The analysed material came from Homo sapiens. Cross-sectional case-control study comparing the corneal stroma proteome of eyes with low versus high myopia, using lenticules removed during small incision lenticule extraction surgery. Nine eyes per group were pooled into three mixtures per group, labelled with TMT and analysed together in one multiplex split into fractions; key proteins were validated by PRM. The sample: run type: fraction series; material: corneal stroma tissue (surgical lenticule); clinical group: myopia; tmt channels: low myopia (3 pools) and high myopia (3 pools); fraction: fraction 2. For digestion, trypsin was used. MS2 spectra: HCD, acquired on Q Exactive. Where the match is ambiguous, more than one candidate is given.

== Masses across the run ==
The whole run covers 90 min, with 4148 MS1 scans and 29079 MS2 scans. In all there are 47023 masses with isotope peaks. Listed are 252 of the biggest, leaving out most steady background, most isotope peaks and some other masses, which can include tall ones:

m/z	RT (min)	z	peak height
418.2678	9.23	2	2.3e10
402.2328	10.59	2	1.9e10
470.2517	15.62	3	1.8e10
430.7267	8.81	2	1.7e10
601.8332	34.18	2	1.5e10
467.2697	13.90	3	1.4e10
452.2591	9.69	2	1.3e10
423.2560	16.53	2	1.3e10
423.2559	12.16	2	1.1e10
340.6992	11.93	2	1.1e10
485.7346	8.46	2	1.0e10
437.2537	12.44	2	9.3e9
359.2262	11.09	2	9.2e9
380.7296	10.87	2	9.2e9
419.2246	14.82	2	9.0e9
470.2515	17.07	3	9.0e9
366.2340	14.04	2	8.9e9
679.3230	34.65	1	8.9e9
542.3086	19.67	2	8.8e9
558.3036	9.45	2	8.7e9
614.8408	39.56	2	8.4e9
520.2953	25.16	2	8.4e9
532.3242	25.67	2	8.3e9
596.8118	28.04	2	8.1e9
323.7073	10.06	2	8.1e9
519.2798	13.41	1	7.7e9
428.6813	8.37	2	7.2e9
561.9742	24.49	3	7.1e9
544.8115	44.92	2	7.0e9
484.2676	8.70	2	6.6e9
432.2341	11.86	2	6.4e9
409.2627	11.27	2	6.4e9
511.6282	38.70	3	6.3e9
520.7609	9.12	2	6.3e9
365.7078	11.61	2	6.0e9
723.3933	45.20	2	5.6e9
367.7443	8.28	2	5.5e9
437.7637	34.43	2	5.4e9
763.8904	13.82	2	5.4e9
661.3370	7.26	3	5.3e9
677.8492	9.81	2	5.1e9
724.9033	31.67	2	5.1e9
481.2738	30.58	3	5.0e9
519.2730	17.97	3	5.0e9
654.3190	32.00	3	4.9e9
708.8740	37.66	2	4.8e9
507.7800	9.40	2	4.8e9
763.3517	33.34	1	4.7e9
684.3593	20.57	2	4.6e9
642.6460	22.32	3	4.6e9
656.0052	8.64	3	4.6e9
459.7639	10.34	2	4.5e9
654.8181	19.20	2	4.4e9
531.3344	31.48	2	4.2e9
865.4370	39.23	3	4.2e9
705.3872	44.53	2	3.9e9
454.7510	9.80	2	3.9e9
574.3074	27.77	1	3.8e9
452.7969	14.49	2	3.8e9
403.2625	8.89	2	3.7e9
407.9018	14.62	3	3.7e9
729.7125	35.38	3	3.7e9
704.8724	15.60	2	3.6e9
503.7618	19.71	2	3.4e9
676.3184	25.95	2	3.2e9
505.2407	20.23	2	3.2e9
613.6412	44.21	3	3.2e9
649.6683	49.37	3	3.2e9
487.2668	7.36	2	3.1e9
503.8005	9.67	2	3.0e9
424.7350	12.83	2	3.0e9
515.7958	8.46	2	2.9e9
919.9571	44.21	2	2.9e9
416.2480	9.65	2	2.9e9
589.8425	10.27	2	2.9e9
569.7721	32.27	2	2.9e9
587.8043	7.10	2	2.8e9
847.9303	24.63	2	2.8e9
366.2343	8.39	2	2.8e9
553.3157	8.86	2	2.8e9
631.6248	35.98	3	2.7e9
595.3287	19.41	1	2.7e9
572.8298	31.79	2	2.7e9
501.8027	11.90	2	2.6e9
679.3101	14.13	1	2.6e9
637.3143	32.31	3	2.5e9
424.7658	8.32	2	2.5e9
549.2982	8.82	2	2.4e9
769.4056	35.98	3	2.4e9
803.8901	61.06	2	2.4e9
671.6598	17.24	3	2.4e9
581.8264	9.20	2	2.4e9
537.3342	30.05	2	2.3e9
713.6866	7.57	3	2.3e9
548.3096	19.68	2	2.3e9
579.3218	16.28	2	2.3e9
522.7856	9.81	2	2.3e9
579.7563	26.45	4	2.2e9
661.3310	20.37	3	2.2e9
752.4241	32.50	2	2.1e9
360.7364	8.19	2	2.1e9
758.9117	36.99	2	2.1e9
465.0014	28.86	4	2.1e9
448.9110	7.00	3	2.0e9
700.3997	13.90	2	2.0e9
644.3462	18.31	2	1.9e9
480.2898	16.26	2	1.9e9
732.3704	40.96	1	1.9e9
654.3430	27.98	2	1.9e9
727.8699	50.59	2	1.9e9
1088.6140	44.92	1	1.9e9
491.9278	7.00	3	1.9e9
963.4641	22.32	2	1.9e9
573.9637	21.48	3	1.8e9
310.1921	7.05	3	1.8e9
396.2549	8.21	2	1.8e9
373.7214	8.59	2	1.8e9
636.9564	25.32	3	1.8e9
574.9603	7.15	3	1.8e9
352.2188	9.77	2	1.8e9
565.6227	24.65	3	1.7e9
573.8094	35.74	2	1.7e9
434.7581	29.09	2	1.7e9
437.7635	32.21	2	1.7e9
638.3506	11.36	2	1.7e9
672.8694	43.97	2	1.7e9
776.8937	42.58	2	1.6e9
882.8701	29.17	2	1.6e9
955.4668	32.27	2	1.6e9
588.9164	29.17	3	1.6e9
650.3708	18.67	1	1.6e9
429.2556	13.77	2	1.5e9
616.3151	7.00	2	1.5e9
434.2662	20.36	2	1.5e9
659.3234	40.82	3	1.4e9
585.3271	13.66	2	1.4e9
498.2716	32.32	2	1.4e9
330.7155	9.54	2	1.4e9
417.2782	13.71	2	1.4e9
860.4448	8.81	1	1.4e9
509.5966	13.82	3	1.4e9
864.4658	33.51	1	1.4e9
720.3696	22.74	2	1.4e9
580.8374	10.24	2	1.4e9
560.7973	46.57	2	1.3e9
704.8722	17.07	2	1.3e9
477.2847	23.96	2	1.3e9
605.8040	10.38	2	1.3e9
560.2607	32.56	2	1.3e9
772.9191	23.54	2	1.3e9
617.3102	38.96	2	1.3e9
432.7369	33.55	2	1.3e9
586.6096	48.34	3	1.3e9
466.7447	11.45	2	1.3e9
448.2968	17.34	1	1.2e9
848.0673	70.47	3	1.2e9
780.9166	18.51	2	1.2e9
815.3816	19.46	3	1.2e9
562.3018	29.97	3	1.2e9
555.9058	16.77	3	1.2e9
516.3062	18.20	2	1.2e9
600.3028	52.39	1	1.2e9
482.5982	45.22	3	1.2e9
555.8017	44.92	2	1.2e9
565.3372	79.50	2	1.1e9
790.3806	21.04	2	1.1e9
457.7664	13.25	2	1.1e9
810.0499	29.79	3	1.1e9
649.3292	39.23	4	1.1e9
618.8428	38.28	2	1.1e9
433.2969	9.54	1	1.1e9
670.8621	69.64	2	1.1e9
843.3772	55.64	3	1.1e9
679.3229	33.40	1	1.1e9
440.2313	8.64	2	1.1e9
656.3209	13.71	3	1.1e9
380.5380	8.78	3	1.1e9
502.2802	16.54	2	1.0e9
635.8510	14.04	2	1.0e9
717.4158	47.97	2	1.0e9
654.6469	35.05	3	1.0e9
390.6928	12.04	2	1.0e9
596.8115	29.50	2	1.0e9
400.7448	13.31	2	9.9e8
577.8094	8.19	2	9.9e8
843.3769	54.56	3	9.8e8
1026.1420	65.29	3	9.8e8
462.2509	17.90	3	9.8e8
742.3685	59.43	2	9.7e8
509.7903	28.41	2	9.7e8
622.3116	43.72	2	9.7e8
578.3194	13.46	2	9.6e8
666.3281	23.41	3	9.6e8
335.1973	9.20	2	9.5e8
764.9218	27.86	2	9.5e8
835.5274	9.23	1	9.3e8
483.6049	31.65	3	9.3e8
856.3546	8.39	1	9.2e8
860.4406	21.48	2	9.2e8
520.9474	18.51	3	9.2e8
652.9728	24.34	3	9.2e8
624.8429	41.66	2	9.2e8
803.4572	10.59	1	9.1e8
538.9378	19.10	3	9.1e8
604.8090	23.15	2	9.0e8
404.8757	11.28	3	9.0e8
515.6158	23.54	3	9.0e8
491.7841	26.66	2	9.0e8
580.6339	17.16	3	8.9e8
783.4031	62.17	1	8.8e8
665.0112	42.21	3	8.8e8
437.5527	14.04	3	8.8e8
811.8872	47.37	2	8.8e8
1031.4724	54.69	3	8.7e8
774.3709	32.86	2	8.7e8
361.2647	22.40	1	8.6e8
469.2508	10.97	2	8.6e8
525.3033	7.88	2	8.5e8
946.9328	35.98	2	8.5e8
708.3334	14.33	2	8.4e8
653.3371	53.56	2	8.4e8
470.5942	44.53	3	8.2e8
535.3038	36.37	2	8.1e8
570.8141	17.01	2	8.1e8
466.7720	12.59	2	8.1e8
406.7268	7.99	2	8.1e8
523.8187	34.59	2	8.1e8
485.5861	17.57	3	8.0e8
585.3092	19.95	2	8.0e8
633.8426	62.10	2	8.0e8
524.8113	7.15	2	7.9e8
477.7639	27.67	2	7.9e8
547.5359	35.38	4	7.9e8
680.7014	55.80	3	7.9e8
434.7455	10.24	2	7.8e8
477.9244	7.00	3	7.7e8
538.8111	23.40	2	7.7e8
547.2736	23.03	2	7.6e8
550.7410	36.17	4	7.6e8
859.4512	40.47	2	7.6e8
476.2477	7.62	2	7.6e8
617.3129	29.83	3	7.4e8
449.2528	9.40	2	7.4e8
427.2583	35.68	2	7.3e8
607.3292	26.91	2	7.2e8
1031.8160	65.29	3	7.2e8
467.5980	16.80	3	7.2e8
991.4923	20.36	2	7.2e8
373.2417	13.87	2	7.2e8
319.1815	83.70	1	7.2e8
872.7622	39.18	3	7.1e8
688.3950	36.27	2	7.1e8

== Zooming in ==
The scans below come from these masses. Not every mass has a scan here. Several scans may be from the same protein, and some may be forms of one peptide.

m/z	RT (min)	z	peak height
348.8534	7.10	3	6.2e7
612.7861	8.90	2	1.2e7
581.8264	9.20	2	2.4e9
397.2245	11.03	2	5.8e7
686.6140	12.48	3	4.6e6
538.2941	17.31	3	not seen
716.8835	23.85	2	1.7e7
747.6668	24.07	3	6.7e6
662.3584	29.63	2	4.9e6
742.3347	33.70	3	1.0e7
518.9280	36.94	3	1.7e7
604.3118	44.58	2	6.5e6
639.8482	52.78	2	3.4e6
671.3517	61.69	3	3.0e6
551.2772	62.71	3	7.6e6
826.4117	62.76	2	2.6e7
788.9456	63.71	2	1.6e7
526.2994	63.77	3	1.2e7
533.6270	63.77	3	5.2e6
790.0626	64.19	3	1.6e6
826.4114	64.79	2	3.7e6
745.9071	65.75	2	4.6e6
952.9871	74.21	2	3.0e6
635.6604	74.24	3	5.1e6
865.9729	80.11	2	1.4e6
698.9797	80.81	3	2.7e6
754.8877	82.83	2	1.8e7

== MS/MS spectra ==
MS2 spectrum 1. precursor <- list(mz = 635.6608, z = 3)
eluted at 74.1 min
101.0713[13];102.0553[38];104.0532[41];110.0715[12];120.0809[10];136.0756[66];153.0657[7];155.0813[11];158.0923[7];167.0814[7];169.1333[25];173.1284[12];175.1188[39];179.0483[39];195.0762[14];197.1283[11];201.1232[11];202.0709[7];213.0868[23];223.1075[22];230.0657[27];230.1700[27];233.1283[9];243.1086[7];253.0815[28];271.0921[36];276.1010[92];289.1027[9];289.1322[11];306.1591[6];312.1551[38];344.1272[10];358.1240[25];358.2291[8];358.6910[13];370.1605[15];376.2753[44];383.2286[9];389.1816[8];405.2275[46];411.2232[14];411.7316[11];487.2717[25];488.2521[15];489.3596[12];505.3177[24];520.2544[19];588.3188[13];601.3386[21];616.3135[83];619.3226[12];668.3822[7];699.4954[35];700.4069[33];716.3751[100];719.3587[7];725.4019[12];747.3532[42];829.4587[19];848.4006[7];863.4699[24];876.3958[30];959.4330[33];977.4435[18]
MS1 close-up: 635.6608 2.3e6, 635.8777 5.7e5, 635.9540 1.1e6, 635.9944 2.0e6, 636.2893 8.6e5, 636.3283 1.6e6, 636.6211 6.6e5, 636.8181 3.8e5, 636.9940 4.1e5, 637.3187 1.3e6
Leading candidate: [+229.1629]-GAEEMETVIPVDVMR
Reliability: 0.99
Other candidates: none found
Protein: Parkinson disease protein 7 (PARK7, Q99497)
Ions assigned:
  175.1188 y1
  306.1591 y2
  405.2275 y3
  520.2544 y4
  619.3226 y5
  716.3751 y6
  358.6910 y6++
  829.4587 y7
  358.2291 b2
  487.2717 b3
  616.3135 b4
  747.3532 b5
  876.3958 b6
  977.4435 b7
  158.0923 y1-NH3
  289.1322 y2-NH3
  959.4330 b7-H2O
  588.3188 a4
  719.3587 a5
  848.4006 a6
  312.1551 internal PVD
  411.2232 internal PVDV
  102.0553 imm E
  104.0532 imm M
  230.1700 intact tag

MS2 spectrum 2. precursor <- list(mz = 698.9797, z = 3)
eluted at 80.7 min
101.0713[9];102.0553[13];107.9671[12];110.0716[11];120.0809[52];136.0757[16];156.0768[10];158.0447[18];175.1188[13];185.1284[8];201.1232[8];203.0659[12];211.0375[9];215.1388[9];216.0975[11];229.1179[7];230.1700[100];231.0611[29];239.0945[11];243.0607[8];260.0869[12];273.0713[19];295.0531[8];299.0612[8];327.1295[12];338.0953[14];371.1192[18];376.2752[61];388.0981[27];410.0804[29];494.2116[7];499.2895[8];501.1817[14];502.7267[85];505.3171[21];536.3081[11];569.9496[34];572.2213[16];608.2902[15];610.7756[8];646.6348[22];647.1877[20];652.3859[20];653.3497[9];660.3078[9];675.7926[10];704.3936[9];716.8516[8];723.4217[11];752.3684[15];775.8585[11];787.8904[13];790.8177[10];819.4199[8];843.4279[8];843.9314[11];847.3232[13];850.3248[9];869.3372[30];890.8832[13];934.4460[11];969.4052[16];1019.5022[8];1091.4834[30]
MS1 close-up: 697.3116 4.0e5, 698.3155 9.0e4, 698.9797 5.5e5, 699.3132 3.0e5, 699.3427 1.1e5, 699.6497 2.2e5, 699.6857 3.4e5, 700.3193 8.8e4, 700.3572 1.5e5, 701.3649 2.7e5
Leading candidate: unassigned

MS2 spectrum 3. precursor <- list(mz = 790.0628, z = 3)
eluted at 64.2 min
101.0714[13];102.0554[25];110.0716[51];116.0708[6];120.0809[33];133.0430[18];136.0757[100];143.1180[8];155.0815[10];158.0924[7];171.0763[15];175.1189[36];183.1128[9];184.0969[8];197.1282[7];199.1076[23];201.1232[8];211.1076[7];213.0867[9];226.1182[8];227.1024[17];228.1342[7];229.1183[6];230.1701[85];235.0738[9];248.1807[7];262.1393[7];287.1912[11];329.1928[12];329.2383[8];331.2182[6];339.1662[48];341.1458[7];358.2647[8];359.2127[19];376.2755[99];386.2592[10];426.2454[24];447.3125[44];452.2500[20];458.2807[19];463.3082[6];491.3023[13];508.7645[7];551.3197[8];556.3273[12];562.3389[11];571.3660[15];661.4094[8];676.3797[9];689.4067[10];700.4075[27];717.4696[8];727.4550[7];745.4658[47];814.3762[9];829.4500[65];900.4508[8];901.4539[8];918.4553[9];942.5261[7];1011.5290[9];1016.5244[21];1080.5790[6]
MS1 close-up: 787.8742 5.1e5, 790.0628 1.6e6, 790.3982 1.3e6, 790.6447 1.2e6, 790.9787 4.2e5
Leading candidate: [+229.1629]-EVLEEISC[+57.0215]YPENNDAK[+229.1629]
Reliability: 0.99
Other candidates: none found
Protein: Peripheral plasma membrane protein CASK (CASK, O14936)
Ions assigned:
  376.2755 y1
  447.3125 y2
  562.3389 y3
  676.3797 y4
  1016.5244 y7
  508.7645 y7++
  359.2127 b1
  458.2807 b2
  571.3660 b3
  700.4075 b4
  829.4500 b5
  942.5261 b6
  358.2647 y1-H2O
  901.4539 y6-H2O
  331.2182 a1
  341.1458 internal PEN
  102.0554 imm E
  133.0430 imm C(cam)
  136.0757 imm Y
  230.1701 intact tag

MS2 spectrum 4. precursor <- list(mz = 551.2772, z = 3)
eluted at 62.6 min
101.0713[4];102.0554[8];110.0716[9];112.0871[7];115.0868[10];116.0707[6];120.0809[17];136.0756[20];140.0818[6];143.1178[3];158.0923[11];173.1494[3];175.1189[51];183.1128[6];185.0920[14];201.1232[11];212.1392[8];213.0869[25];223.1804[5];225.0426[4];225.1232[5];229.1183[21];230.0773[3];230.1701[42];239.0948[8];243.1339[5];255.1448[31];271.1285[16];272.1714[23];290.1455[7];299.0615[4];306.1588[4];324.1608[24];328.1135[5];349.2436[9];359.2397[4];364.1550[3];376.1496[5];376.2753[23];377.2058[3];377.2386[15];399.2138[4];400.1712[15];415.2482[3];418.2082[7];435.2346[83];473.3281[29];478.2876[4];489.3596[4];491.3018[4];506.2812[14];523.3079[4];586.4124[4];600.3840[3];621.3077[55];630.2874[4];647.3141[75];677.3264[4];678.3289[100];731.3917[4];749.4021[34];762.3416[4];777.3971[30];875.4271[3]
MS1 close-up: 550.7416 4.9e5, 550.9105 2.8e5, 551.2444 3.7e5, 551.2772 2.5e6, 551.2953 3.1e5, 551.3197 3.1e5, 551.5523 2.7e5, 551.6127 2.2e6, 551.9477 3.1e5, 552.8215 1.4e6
Leading candidate: [+229.1629]-FEDGVLDPDYPR
Reliability: 0.99
Other candidates: none found
Protein: Vitronectin (VTN, P04004)
Ions assigned:
  175.1189 y1
  272.1714 y2
  435.2346 y3
  647.3141 y5
  324.1608 y5++
  762.3416 y6
  875.4271 y7
  377.2386 b1
  506.2812 b2
  621.3077 b3
  678.3289 b4
  777.3971 b5
  158.0923 y1-NH3
  255.1448 y2-NH3
  418.2082 y3-NH3
  630.2874 y5-NH3
  349.2436 a1
  478.2876 a2
  749.4021 a5
  185.0920 internal DP-CO
  201.1232 internal LD-CO
  213.0869 internal DP
  229.1183 internal LD
  328.1135 internal DPD
  376.1496 internal PDY
  102.0554 imm E
  112.0871 imm R-NH3
  120.0809 imm F
  136.0756 imm Y
  230.1701 intact tag

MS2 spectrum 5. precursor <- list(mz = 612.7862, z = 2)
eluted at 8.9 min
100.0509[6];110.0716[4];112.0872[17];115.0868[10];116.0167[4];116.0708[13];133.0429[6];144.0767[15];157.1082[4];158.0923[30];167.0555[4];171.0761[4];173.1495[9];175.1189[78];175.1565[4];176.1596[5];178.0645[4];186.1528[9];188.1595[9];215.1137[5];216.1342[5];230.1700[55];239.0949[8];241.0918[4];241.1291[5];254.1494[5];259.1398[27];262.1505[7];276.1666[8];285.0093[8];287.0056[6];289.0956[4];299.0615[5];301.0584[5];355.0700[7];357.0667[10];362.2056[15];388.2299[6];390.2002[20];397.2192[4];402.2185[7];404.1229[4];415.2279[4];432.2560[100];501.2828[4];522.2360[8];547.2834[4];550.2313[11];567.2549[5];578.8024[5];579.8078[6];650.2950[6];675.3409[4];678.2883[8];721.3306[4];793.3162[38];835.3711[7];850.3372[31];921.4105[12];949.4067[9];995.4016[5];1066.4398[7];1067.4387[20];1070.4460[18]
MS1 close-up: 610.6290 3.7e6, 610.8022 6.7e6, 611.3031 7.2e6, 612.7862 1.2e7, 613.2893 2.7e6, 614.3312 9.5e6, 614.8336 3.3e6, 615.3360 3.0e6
Leading candidate: [+229.1629]-C[+57.0215]C[+57.0215]QDGVTR
Reliability: 0.99
Other candidates: none found
Protein: Complement C4-A (C4A, P0C0L4) (or a close relative)
Ions assigned:
  175.1189 y1
  276.1666 y2
  432.2560 y4
  547.2834 y5
  675.3409 y6
  835.3711 y7
  390.2002 b1
  550.2313 b2
  678.2883 b3
  793.3162 b4
  850.3372 b5
  949.4067 b6
  157.1082 y1-H2O
  158.0923 y1-NH3
  259.1398 y2-NH3
  415.2279 y4-NH3
  362.2056 a1
  522.2360 a2
  650.2950 a3
  921.4105 a6
  289.0956 internal C[+57.0215]Q
  404.1229 internal C[+57.0215]QD
  112.0872 imm R-NH3
  133.0429 imm C(cam)
  230.1700 intact tag

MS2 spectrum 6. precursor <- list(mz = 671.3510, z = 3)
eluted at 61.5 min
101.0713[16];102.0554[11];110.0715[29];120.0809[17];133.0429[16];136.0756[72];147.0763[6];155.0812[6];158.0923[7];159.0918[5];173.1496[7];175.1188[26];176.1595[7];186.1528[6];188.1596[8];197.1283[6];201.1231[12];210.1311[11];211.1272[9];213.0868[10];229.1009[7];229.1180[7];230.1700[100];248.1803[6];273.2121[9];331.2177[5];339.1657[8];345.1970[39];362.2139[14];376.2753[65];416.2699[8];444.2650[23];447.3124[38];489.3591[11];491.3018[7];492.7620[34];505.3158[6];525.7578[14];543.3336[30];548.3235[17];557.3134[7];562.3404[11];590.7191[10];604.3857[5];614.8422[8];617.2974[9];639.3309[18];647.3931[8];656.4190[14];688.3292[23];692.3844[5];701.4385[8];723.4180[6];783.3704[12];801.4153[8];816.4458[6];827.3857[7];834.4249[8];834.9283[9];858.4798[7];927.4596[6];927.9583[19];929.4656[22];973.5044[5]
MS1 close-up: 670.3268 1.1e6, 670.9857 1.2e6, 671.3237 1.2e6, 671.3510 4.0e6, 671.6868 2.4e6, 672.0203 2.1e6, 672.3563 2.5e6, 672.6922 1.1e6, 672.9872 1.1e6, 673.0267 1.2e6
Leading candidate: [+229.1629]-DVVIC[+57.0215]PDASLEDAK[+229.1629] with a sodium ion in place of a proton (+21.982 Da); the site is not settled
Reliability: 0.90
Other candidates: none found
Protein: Parkinson disease protein 7 (PARK7, Q99497)
Ions assigned:
  376.2753 y1
  447.3124 y2
  562.3404 y3
  834.4249 y13++
  345.1970 b1
  444.2650 b2
  543.3336 b3
  656.4190 b4
  816.4458 b5
  416.2699 a2
  102.0554 imm E
  133.0429 imm C(cam)
  230.1700 intact tag
  834.9283 y13++ iso1

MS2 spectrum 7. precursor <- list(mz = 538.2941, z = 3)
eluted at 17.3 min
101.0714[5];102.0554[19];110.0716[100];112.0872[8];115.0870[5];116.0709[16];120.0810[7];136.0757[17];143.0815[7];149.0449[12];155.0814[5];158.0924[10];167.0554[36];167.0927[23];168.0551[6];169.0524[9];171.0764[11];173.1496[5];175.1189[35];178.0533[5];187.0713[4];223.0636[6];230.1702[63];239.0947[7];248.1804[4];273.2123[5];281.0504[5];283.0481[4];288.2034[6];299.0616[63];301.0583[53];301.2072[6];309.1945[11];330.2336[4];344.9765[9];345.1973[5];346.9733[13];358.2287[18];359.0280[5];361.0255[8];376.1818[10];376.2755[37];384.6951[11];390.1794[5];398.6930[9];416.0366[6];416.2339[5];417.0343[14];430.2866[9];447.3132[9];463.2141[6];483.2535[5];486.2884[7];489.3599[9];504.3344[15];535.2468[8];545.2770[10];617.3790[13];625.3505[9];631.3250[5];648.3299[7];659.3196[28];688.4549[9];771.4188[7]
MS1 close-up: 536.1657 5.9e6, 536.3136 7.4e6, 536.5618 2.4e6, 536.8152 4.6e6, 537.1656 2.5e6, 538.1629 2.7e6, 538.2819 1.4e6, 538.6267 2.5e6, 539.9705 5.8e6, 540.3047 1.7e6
Leading candidate: [+229.1629]-DAENHEAQLK[+229.1629]
Reliability: 0.99
Other candidates: none found
Protein: Nuclear migration protein nudC (NUDC, Q9Y266)
Ions assigned:
  376.2755 y1
  489.3599 y2
  688.4549 y4
  345.1973 b1
  416.2339 b2
  545.2770 b3
  659.3196 b4
  398.6930 b5++
  463.2141 b6++
  390.1794 b5-NH3++
  631.3250 a4
  101.0714 imm Q
  102.0554 imm E
  110.0716 imm H
  230.1702 intact tag

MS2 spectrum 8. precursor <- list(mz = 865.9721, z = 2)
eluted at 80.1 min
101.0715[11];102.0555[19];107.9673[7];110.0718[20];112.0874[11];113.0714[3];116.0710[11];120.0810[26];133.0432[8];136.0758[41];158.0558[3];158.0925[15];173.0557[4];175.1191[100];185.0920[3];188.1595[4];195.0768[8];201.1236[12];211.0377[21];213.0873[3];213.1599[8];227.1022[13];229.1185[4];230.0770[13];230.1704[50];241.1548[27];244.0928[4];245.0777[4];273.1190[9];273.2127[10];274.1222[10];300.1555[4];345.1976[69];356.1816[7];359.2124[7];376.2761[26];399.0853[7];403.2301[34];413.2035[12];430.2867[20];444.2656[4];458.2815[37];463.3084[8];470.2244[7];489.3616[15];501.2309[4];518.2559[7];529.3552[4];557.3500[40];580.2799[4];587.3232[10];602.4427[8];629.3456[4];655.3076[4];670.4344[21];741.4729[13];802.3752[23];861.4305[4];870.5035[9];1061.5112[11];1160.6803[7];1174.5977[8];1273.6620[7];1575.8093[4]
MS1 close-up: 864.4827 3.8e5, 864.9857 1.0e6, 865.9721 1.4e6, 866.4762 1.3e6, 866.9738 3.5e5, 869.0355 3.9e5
Leading candidate: [+229.1629]-DIVIAETLEDLDR
Reliability: 0.99
Other candidates: none found
Protein: Reticulocalbin-3 (RCN3, Q96D15)
Ions assigned:
  175.1191 y1
  403.2301 y3
  518.2559 y4
  861.4305 y7
  1061.5112 y9
  1174.5977 y10
  1273.6620 y11
  345.1976 b1
  458.2815 b2
  557.3500 b3
  670.4344 b4
  741.4729 b5
  158.0925 y1-NH3
  273.1190 y2-NH3
  501.2309 y4-NH3
  430.2867 a2
  529.3552 a3
  201.1236 internal DL-CO
  213.1599 internal IV
  229.1185 internal DL
  245.0777 internal ED
  102.0555 imm E
  112.0874 imm R-NH3
  230.1704 intact tag

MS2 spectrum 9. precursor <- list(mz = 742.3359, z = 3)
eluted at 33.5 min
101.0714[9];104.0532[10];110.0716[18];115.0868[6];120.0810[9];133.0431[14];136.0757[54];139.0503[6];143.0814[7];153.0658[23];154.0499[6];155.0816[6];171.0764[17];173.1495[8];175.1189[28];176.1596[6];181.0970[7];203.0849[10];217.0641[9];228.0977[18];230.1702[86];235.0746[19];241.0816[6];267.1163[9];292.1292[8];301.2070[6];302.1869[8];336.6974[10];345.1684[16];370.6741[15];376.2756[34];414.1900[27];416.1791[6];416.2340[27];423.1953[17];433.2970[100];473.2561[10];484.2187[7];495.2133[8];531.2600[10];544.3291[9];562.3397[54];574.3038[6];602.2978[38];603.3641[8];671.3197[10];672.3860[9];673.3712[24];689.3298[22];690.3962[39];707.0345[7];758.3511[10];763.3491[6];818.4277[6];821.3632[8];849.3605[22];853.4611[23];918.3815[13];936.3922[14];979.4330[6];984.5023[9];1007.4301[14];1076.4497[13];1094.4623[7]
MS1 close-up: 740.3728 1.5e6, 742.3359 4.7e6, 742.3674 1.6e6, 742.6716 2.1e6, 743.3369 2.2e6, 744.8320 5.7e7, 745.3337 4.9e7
Leading candidate: [+229.1629]-ADGESC[+57.0215]SASM[+15.9949]MYQEGK[+229.1629]
Reliability: 0.95
Other candidates: [+229.1629]-ADGESC[+57.0215]SASMM[+15.9949]YQEGK[+229.1629] (confidence 0.05)
The fragments leave the site open.
Protein: Antithrombin-III (SERPINC1, P01008)
Ions assigned (best match):
  376.2756 y1
  433.2970 y2
  562.3397 y3
  690.3962 y4
  853.4611 y5
  984.5023 y6
  301.2070 b1
  416.2340 b2
  473.2561 b3
  602.2978 b4
  689.3298 b5
  849.3605 b6
  936.3922 b7
  1007.4301 b8
  1094.4623 b9
  544.3291 y3-H2O
  672.3860 y4-H2O
  673.3712 y4-NH3
  336.6974 y4-H2O++
  671.3197 b5-H2O
  918.3815 b7-H2O
  1076.4497 b9-H2O
  574.3038 a4
  821.3632 a6
  979.4330 a8
  217.0641 internal SM[+15.9949]-H2O
  235.0746 internal SM[+15.9949]
  292.1292 internal YQ
  101.0714 imm Q
  104.0532 imm M
  133.0431 imm C(cam)
  136.0757 imm Y
  230.1702 intact tag

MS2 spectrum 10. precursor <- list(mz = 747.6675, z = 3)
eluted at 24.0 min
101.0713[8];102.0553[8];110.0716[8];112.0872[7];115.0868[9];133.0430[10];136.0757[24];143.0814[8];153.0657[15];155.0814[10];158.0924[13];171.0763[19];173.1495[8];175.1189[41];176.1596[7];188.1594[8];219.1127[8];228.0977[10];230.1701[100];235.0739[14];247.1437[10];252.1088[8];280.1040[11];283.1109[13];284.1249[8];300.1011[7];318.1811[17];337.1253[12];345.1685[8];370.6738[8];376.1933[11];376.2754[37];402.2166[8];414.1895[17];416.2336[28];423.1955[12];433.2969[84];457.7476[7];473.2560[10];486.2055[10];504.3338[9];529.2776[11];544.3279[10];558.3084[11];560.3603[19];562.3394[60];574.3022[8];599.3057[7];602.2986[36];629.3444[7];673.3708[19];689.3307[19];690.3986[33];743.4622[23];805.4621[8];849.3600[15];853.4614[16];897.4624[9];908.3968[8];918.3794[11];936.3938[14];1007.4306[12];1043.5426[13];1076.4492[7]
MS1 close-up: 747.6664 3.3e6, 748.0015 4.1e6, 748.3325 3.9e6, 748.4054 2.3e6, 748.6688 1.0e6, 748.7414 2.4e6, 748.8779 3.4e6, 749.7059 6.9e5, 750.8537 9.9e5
Relative to scan 9, this peptide measures about 15.99 Da heavier. The peaks in common include that scan's b6, b7, b8, y1, y2, y3, y4 and y5.
Leading candidate: [+229.1629]-ADGESC[+57.0215]SASM[+15.9949]M[+15.9949]YQEGK[+229.1629]
Reliability: 0.99
Other candidates: none found
Protein: Antithrombin-III (SERPINC1, P01008)
Ions assigned:
  376.2754 y1
  433.2969 y2
  562.3394 y3
  690.3986 y4
  853.4614 y5
  416.2336 b2
  473.2560 b3
  602.2986 b4
  689.3307 b5
  849.3600 b6
  936.3938 b7
  1007.4306 b8
  544.3279 y3-H2O
  673.3708 y4-NH3
  918.3794 b7-H2O
  1076.4492 b9-H2O
  574.3022 a4
  908.3968 a7
  235.0739 internal SM[+15.9949]
  101.0713 imm Q
  102.0553 imm E
  133.0430 imm C(cam)
  136.0757 imm Y
  230.1701 intact tag

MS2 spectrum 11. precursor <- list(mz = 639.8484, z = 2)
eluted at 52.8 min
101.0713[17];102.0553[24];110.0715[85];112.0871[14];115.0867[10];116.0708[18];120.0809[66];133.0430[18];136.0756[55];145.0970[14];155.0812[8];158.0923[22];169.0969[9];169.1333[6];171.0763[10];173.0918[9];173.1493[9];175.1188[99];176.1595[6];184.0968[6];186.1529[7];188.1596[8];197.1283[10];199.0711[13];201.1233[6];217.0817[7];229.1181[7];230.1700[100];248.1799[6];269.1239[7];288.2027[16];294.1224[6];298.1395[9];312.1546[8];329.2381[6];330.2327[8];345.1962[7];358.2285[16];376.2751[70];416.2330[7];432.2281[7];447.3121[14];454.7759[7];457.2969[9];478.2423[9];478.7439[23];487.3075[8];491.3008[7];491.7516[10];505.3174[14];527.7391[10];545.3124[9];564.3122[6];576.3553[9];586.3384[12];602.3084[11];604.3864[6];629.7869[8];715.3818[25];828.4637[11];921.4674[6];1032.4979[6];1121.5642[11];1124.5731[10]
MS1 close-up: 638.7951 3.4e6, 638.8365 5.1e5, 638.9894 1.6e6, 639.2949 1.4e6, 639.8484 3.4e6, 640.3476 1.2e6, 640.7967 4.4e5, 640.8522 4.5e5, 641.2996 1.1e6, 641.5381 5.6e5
Leading candidate: [+229.1629]-QVEELFER
Reliability: 0.99
Other candidates: none found
Protein: General transcription factor II-I (GTF2I, P78347)
Ions assigned:
  175.1188 y1
  564.3122 y4
  921.4674 y7
  358.2285 b1
  457.2969 b2
  586.3384 b3
  715.3818 b4
  828.4637 b5
  158.0923 y1-NH3
  330.2327 a1
  101.0713 imm Q
  102.0553 imm E
  112.0871 imm R-NH3
  120.0809 imm F
  230.1700 intact tag

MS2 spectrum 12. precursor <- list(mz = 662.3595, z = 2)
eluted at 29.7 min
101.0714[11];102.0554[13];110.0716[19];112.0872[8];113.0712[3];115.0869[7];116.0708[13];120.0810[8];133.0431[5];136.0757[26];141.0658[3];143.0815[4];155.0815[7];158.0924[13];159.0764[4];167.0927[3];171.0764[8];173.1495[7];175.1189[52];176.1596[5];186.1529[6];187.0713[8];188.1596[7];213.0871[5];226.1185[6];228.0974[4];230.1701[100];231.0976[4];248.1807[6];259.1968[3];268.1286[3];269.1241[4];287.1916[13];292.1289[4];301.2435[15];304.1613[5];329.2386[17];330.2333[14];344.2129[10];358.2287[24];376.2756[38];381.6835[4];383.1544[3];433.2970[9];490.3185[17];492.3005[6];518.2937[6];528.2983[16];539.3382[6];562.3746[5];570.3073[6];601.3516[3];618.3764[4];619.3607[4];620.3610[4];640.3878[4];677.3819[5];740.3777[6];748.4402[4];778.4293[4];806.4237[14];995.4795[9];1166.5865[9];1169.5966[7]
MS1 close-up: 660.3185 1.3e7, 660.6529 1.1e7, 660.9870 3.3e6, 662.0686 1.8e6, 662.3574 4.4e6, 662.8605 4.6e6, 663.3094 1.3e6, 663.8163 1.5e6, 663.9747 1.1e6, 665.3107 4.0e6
Leading candidate: [+229.1629]-VYQGEITER
Reliability: 0.99
Other candidates: none found
Protein: Inter-alpha-trypsin inhibitor heavy chain H5 (ITIH5, Q86UX2)
Ions assigned:
  175.1189 y1
  304.1613 y2
  518.2937 y4
  995.4795 y8
  329.2386 b1
  492.3005 b2
  620.3610 b3
  677.3819 b4
  806.4237 b5
  158.0924 y1-NH3
  301.2435 a1
  778.4293 a5
  101.0714 imm Q
  102.0554 imm E
  112.0872 imm R-NH3
  136.0757 imm Y
  230.1701 intact tag

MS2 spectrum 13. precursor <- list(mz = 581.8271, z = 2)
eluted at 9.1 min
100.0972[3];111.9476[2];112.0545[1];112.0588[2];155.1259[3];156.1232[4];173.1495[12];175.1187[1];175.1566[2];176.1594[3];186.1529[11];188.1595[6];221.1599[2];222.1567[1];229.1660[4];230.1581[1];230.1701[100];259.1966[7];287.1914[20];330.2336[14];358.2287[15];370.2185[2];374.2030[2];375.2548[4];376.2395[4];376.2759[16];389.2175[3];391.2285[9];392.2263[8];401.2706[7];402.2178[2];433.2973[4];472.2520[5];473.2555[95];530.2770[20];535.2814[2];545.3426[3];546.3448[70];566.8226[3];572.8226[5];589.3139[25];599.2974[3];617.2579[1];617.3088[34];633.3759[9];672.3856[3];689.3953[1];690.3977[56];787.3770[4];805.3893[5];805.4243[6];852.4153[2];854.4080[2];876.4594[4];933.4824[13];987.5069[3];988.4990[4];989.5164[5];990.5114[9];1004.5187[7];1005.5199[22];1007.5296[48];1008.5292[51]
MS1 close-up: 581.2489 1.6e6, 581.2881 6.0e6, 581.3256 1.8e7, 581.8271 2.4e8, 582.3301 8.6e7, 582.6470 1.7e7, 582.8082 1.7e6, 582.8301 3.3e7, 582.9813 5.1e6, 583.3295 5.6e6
Leading candidate: unidentified

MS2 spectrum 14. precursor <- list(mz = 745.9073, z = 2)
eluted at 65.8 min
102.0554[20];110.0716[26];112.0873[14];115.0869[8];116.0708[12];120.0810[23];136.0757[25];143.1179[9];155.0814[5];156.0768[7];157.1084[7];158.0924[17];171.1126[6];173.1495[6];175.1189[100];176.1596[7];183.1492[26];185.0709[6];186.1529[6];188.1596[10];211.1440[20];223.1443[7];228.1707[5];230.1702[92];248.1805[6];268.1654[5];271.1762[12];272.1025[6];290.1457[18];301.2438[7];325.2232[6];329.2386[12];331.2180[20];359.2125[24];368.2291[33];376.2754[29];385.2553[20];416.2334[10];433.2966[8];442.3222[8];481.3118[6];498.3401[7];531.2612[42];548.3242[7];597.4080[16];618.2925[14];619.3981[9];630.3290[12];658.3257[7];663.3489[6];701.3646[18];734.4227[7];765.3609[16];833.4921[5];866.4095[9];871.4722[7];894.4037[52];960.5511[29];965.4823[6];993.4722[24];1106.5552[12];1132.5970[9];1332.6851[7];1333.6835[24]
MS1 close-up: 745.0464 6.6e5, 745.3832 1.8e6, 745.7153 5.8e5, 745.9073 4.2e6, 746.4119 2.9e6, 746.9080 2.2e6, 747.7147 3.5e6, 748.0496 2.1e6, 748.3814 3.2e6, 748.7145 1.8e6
Leading candidate: [+229.1629]-EGDSFEVLPLR
Reliability: 0.99
Other candidates: none found
Protein: Opticin (OPTC, Q9UBM4)
Ions assigned:
  175.1189 y1
  385.2553 y3
  498.3401 y4
  597.4080 y5
  960.5511 y8
  1132.5970 y10
  359.2125 b1
  416.2334 b2
  531.2612 b3
  618.2925 b4
  765.3609 b5
  894.4037 b6
  993.4722 b7
  1106.5552 b8
  157.1084 y1-H2O
  158.0924 y1-NH3
  271.1762 y2-NH3
  368.2291 y3-NH3
  481.3118 y4-NH3
  331.2180 a1
  866.4095 a6
  965.4823 a7
  183.1492 internal LP-CO
  211.1440 internal LP
  102.0554 imm E
  112.0873 imm R-NH3
  120.0810 imm F
  230.1702 intact tag
Another precursor seems to contribute: [+229.1629]-GEVGEIGLDGLDGEDGDK[+229.1629], charge 3, m/z 745.05; its peaks: y1 376.2754, y3 548.3242, y4 663.3489, b5 701.3646, b7 871.4722

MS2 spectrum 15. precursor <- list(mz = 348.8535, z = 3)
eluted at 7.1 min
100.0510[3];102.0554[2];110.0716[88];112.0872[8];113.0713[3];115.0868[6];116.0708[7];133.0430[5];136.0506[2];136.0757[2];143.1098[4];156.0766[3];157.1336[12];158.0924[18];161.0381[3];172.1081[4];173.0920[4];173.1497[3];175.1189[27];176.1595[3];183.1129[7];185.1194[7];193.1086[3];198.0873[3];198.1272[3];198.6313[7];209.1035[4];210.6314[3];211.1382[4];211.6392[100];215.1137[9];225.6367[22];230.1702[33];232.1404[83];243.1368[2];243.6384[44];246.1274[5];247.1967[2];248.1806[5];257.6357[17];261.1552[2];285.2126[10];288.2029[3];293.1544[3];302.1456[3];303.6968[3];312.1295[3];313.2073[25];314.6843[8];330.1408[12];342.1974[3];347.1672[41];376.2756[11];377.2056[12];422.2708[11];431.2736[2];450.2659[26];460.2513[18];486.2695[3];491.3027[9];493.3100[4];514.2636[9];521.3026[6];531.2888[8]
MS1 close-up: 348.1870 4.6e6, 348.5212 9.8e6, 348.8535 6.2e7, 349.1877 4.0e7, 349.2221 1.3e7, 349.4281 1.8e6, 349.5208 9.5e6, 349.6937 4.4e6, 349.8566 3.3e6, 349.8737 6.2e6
Leading candidate: no confident match

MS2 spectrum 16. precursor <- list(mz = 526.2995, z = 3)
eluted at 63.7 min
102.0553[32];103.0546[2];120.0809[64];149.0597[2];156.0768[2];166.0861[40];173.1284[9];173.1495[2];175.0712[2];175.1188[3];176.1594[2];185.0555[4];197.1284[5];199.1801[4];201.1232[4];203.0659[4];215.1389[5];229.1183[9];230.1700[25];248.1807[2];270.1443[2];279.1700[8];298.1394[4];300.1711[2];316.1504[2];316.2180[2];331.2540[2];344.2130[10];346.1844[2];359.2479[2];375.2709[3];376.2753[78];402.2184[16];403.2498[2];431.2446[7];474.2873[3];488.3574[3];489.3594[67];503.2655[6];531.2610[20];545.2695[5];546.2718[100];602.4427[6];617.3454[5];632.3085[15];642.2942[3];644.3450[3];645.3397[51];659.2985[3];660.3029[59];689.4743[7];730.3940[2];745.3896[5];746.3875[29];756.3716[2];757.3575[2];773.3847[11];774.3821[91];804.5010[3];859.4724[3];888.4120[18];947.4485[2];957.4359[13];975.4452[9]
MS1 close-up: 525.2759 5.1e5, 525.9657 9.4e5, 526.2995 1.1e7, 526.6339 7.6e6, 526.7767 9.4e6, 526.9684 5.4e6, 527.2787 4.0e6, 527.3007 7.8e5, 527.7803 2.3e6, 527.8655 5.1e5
Leading candidate: [+229.1629]-GDEELDSLIK[+229.1629]
Reliability: 0.99
Other candidates: none found
Protein: Histone H2A.Z (H2AZ1, P0C0S5) (or a close relative)
Ions assigned:
  376.2753 y1
  489.3594 y2
  602.4427 y3
  689.4743 y4
  804.5010 y5
  402.2184 b2
  531.2610 b3
  660.3029 b4
  773.3847 b5
  888.4120 b6
  975.4452 b7
  359.2479 y1-NH3
  642.2942 b4-H2O
  957.4359 b7-H2O
  503.2655 a3
  632.3085 a4
  745.3896 a5
  947.4485 a7
  298.1394 internal LDS-H2O
  316.1504 internal LDS
  102.0553 imm E
  230.1700 intact tag

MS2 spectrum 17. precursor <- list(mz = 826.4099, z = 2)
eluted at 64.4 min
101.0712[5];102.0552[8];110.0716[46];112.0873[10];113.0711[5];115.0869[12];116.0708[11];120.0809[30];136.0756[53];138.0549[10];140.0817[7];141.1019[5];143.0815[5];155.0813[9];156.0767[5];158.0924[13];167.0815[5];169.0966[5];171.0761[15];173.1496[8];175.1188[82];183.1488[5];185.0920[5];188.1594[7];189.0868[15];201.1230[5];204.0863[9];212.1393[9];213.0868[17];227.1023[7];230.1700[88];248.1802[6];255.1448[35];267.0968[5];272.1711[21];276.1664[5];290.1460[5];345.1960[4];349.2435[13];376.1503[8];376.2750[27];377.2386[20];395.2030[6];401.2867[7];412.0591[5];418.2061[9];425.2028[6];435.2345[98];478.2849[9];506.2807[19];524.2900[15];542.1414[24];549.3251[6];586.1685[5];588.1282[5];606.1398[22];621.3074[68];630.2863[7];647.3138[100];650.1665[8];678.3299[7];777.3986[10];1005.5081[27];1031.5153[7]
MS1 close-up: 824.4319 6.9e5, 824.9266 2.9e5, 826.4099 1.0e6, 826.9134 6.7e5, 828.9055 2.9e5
The same neutral mass as scan 4, at another charge, but 2 min later. The peaks in common include scan 4's b2, b3, b4, b5, y1, y2, y3 and y5.
Leading candidate: [+229.1629]-FEDGVLDPDYPR
Reliability: 0.99
Other candidates: none found
Protein: Vitronectin (VTN, P04004)
Ions assigned:
  175.1188 y1
  272.1711 y2
  435.2345 y3
  647.3138 y5
  1031.5153 y9
  377.2386 b1
  506.2807 b2
  621.3074 b3
  678.3299 b4
  777.3986 b5
  1005.5081 b7
  158.0924 y1-NH3
  255.1448 y2-NH3
  418.2061 y3-NH3
  630.2863 y5-NH3
  349.2435 a1
  478.2849 a2
  185.0920 internal DP-CO
  213.0868 internal DP
  376.1503 internal PDY
  102.0552 imm E
  112.0873 imm R-NH3
  120.0809 imm F
  136.0756 imm Y
  230.1700 intact tag

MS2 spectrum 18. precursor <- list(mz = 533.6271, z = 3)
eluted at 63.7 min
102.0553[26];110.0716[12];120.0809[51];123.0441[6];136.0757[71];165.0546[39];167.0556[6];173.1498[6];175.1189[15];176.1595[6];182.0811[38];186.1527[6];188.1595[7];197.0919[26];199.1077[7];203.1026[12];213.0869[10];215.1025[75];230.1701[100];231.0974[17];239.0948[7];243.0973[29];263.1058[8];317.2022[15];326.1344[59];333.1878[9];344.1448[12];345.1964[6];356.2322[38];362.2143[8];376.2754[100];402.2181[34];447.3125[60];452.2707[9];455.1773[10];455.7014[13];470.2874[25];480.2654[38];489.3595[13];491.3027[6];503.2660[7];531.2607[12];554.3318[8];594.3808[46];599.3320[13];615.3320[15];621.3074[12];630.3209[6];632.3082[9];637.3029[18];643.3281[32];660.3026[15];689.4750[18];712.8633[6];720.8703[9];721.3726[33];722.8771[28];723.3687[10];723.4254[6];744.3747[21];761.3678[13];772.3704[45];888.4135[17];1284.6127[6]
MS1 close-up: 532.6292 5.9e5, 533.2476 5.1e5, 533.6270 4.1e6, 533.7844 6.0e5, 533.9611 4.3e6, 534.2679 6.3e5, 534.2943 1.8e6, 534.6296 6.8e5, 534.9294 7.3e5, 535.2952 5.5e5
Relative to scan 16, the neutral mass is about 21.98 Da heavier. Recurring here: that scan's b2, b3, b4, y1, y2 and y4.
Leading candidate: [+229.1629]-GDEELDSLIK[+229.1629] with a sodium ion in place of a proton (+21.982 Da) (unlocalised)
Reliability: 0.90
Other candidates: none found
Protein: Histone H2A.Z (H2AZ1, P0C0S5) (or a close relative)
Ions assigned:
  376.2754 y1
  489.3595 y2
  689.4750 y4
  470.2874 y6++
  599.3320 y8++
  402.2181 b2
  531.2607 b3
  660.3026 b4
  503.2660 a3
  632.3082 a4
  102.0553 imm E
  230.1701 intact tag

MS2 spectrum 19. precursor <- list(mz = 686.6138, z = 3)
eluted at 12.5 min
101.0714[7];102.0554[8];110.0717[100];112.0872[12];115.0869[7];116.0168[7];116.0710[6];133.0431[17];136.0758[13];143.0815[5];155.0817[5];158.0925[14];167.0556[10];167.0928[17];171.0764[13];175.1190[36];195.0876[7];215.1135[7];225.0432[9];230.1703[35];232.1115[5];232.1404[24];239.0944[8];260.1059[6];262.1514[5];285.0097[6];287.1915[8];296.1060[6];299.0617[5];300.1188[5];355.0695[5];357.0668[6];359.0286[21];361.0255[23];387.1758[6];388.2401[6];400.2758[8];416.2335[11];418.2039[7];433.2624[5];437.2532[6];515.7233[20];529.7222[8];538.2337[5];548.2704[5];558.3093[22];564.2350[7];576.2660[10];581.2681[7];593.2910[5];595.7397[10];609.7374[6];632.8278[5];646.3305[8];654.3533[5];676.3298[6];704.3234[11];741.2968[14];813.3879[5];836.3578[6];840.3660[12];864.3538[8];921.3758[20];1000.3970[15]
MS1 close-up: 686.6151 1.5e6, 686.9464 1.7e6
Leading candidate: [+229.1629]-GEC[+57.0215]QC[+57.0215]GHC[+57.0215]VC[+57.0215]YGEGR
Reliability: 0.99
Other candidates: none found
Protein: Integrin beta-4 (ITGB4, P16144)
Ions assigned:
  175.1190 y1
  232.1404 y2
  418.2039 y4
  581.2681 y5
  741.2968 y6
  840.3660 y7
  1000.3970 y8
  287.1915 b1
  416.2335 b2
  576.2660 b3
  704.3234 b4
  864.3538 b5
  921.3758 b6
  529.7222 b7++
  609.7374 b8++
  158.0925 y1-NH3
  215.1135 y2-NH3
  388.2401 a2
  548.2704 a3
  676.3298 a4
  836.3578 a5
  167.0928 internal GH-CO
  195.0876 internal GH
  232.1115 internal C[+57.0215]V-CO
  260.1059 internal C[+57.0215]V
  101.0714 imm Q
  102.0554 imm E
  110.0717 imm H
  112.0872 imm R-NH3
  133.0431 imm C(cam)
  136.0758 imm Y
  230.1703 intact tag

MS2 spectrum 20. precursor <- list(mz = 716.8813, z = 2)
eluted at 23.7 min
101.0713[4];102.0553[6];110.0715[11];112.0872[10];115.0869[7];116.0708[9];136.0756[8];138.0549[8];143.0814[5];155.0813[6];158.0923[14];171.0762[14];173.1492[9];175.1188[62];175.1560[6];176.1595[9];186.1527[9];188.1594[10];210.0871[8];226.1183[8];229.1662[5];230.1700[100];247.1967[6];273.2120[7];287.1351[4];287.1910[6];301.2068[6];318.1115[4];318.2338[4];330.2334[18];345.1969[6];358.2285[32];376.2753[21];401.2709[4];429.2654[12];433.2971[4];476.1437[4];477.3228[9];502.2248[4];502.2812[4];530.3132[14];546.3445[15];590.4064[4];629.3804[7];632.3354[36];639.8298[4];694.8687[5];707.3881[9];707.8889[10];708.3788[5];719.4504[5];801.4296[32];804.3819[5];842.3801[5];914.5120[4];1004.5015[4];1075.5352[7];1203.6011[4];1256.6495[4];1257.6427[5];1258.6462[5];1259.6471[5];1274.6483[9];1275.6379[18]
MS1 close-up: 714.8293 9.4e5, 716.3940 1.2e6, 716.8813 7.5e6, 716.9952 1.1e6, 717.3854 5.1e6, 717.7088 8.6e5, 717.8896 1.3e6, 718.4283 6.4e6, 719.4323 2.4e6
Leading candidate: [+229.1629]-QATVGDINTER
Reliability: 0.99
Other candidates: none found
Protein: Acyl-CoA-binding protein (DBI, P07108)
Ions assigned:
  175.1188 y1
  632.3354 y5
  804.3819 y7
  1004.5015 y9
  1075.5352 y10
  358.2285 b1
  429.2654 b2
  530.3132 b3
  629.3804 b4
  801.4296 b6
  914.5120 b7
  1258.6462 b10
  158.0923 y1-NH3
  287.1351 y2-NH3
  502.2248 y4-NH3
  330.2334 a1
  401.2709 a2
  101.0713 imm Q
  102.0553 imm E
  112.0872 imm R-NH3
  230.1700 intact tag
  1259.6471 b10 iso1

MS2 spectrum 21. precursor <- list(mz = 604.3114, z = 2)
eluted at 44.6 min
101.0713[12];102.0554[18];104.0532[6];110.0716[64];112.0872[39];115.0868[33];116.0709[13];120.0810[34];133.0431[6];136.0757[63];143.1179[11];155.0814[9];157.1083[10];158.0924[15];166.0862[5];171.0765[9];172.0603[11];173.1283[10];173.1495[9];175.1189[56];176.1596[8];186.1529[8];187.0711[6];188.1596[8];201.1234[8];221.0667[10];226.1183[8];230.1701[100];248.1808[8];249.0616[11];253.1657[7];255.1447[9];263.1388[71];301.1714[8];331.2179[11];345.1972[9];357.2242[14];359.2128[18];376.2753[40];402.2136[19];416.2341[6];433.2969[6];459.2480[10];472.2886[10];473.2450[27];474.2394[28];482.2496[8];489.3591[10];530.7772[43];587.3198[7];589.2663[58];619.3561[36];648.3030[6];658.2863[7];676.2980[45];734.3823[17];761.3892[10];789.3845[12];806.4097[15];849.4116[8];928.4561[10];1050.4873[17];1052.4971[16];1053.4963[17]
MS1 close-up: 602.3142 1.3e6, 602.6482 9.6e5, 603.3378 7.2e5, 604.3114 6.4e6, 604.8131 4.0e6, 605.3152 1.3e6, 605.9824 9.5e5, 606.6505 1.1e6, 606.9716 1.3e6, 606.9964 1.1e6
Leading candidate: [+229.1629]-EDDSIRPF
Reliability: 0.99
Other candidates: none found
Protein: Epoxide hydrolase 1 (EPHX1, P07099)
Ions assigned:
  166.0862 y1
  263.1388 y2
  619.3561 y5
  734.3823 y6
  849.4116 y7
  359.2128 b1
  474.2394 b2
  589.2663 b3
  676.2980 b4
  789.3845 b5
  473.2450 b6++
  402.2136 y3-NH3
  658.2863 b4-H2O
  928.4561 b6-NH3
  331.2179 a1
  648.3030 a4
  761.3892 a5
  357.2242 internal SIR
  102.0554 imm E
  112.0872 imm R-NH3
  120.0810 imm F
  230.1701 intact tag

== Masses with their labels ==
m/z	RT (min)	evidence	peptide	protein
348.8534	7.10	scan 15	unlabelled	-
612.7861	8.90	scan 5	[+229.1629]-C[+57.0215]C[+57.0215]QDGVTR	C4A (or a close relative)
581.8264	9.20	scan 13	unlabelled	-
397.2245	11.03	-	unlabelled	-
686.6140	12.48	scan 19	[+229.1629]-GEC[+57.0215]QC[+57.0215]GHC[+57.0215]VC[+57.0215]YGEGR	ITGB4
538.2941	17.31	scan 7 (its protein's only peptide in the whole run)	[+229.1629]-DAENHEAQLK[+229.1629]	NUDC (rests on one peptide)
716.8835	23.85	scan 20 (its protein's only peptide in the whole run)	[+229.1629]-QATVGDINTER	DBI (rests on one peptide)
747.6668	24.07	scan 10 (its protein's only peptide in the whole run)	[+229.1629]-ADGESC[+57.0215]SASM[+15.9949]M[+15.9949]YQEGK[+229.1629]	SERPINC1 (rests on one peptide)
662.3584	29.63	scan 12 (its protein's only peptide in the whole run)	[+229.1629]-VYQGEITER	ITIH5 (rests on one peptide)
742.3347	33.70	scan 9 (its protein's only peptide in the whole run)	[+229.1629]-ADGESC[+57.0215]SASM[+15.9949]MYQEGK[+229.1629] (site uncertain)	SERPINC1 (rests on one peptide)
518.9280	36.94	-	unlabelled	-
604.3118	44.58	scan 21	[+229.1629]-EDDSIRPF	EPHX1
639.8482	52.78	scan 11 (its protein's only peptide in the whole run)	[+229.1629]-QVEELFER	GTF2I (rests on one peptide)
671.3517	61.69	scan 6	[+229.1629]-DVVIC[+57.0215]PDASLEDAK[+229.1629] and a sodium ion in place of a proton (+21.982 Da), position not fixed by the fragments	PARK7
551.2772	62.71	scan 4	[+229.1629]-FEDGVLDPDYPR	VTN
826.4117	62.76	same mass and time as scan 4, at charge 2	[+229.1629]-FEDGVLDPDYPR	VTN
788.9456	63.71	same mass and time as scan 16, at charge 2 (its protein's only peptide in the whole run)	[+229.1629]-GDEELDSLIK[+229.1629]	H2AZ1 (or a close relative) (rests on one peptide)
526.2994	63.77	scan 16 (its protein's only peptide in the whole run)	[+229.1629]-GDEELDSLIK[+229.1629]	H2AZ1 (or a close relative) (rests on one peptide)
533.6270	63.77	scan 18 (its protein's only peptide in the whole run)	[+229.1629]-GDEELDSLIK[+229.1629] plus a sodium ion in place of a proton (+21.982 Da), site not determined	H2AZ1 (or a close relative) (rests on one peptide)
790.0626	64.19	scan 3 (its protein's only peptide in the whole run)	[+229.1629]-EVLEEISC[+57.0215]YPENNDAK[+229.1629]	CASK (rests on one peptide)
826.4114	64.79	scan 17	[+229.1629]-FEDGVLDPDYPR	VTN
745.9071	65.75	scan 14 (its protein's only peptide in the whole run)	[+229.1629]-EGDSFEVLPLR	OPTC (rests on one peptide)
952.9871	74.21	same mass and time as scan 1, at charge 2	[+229.1629]-GAEEMETVIPVDVMR	PARK7
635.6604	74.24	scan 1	[+229.1629]-GAEEMETVIPVDVMR	PARK7
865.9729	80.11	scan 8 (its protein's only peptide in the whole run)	[+229.1629]-DIVIAETLEDLDR	RCN3 (rests on one peptide)
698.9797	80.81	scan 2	unlabelled	-
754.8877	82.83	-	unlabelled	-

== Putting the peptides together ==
- Scans 1 and 6: 2 peptides of Parkinson disease protein 7 (PARK7, Q99497). These scans cover residues 13-27 and 49-62 of its 189 residues.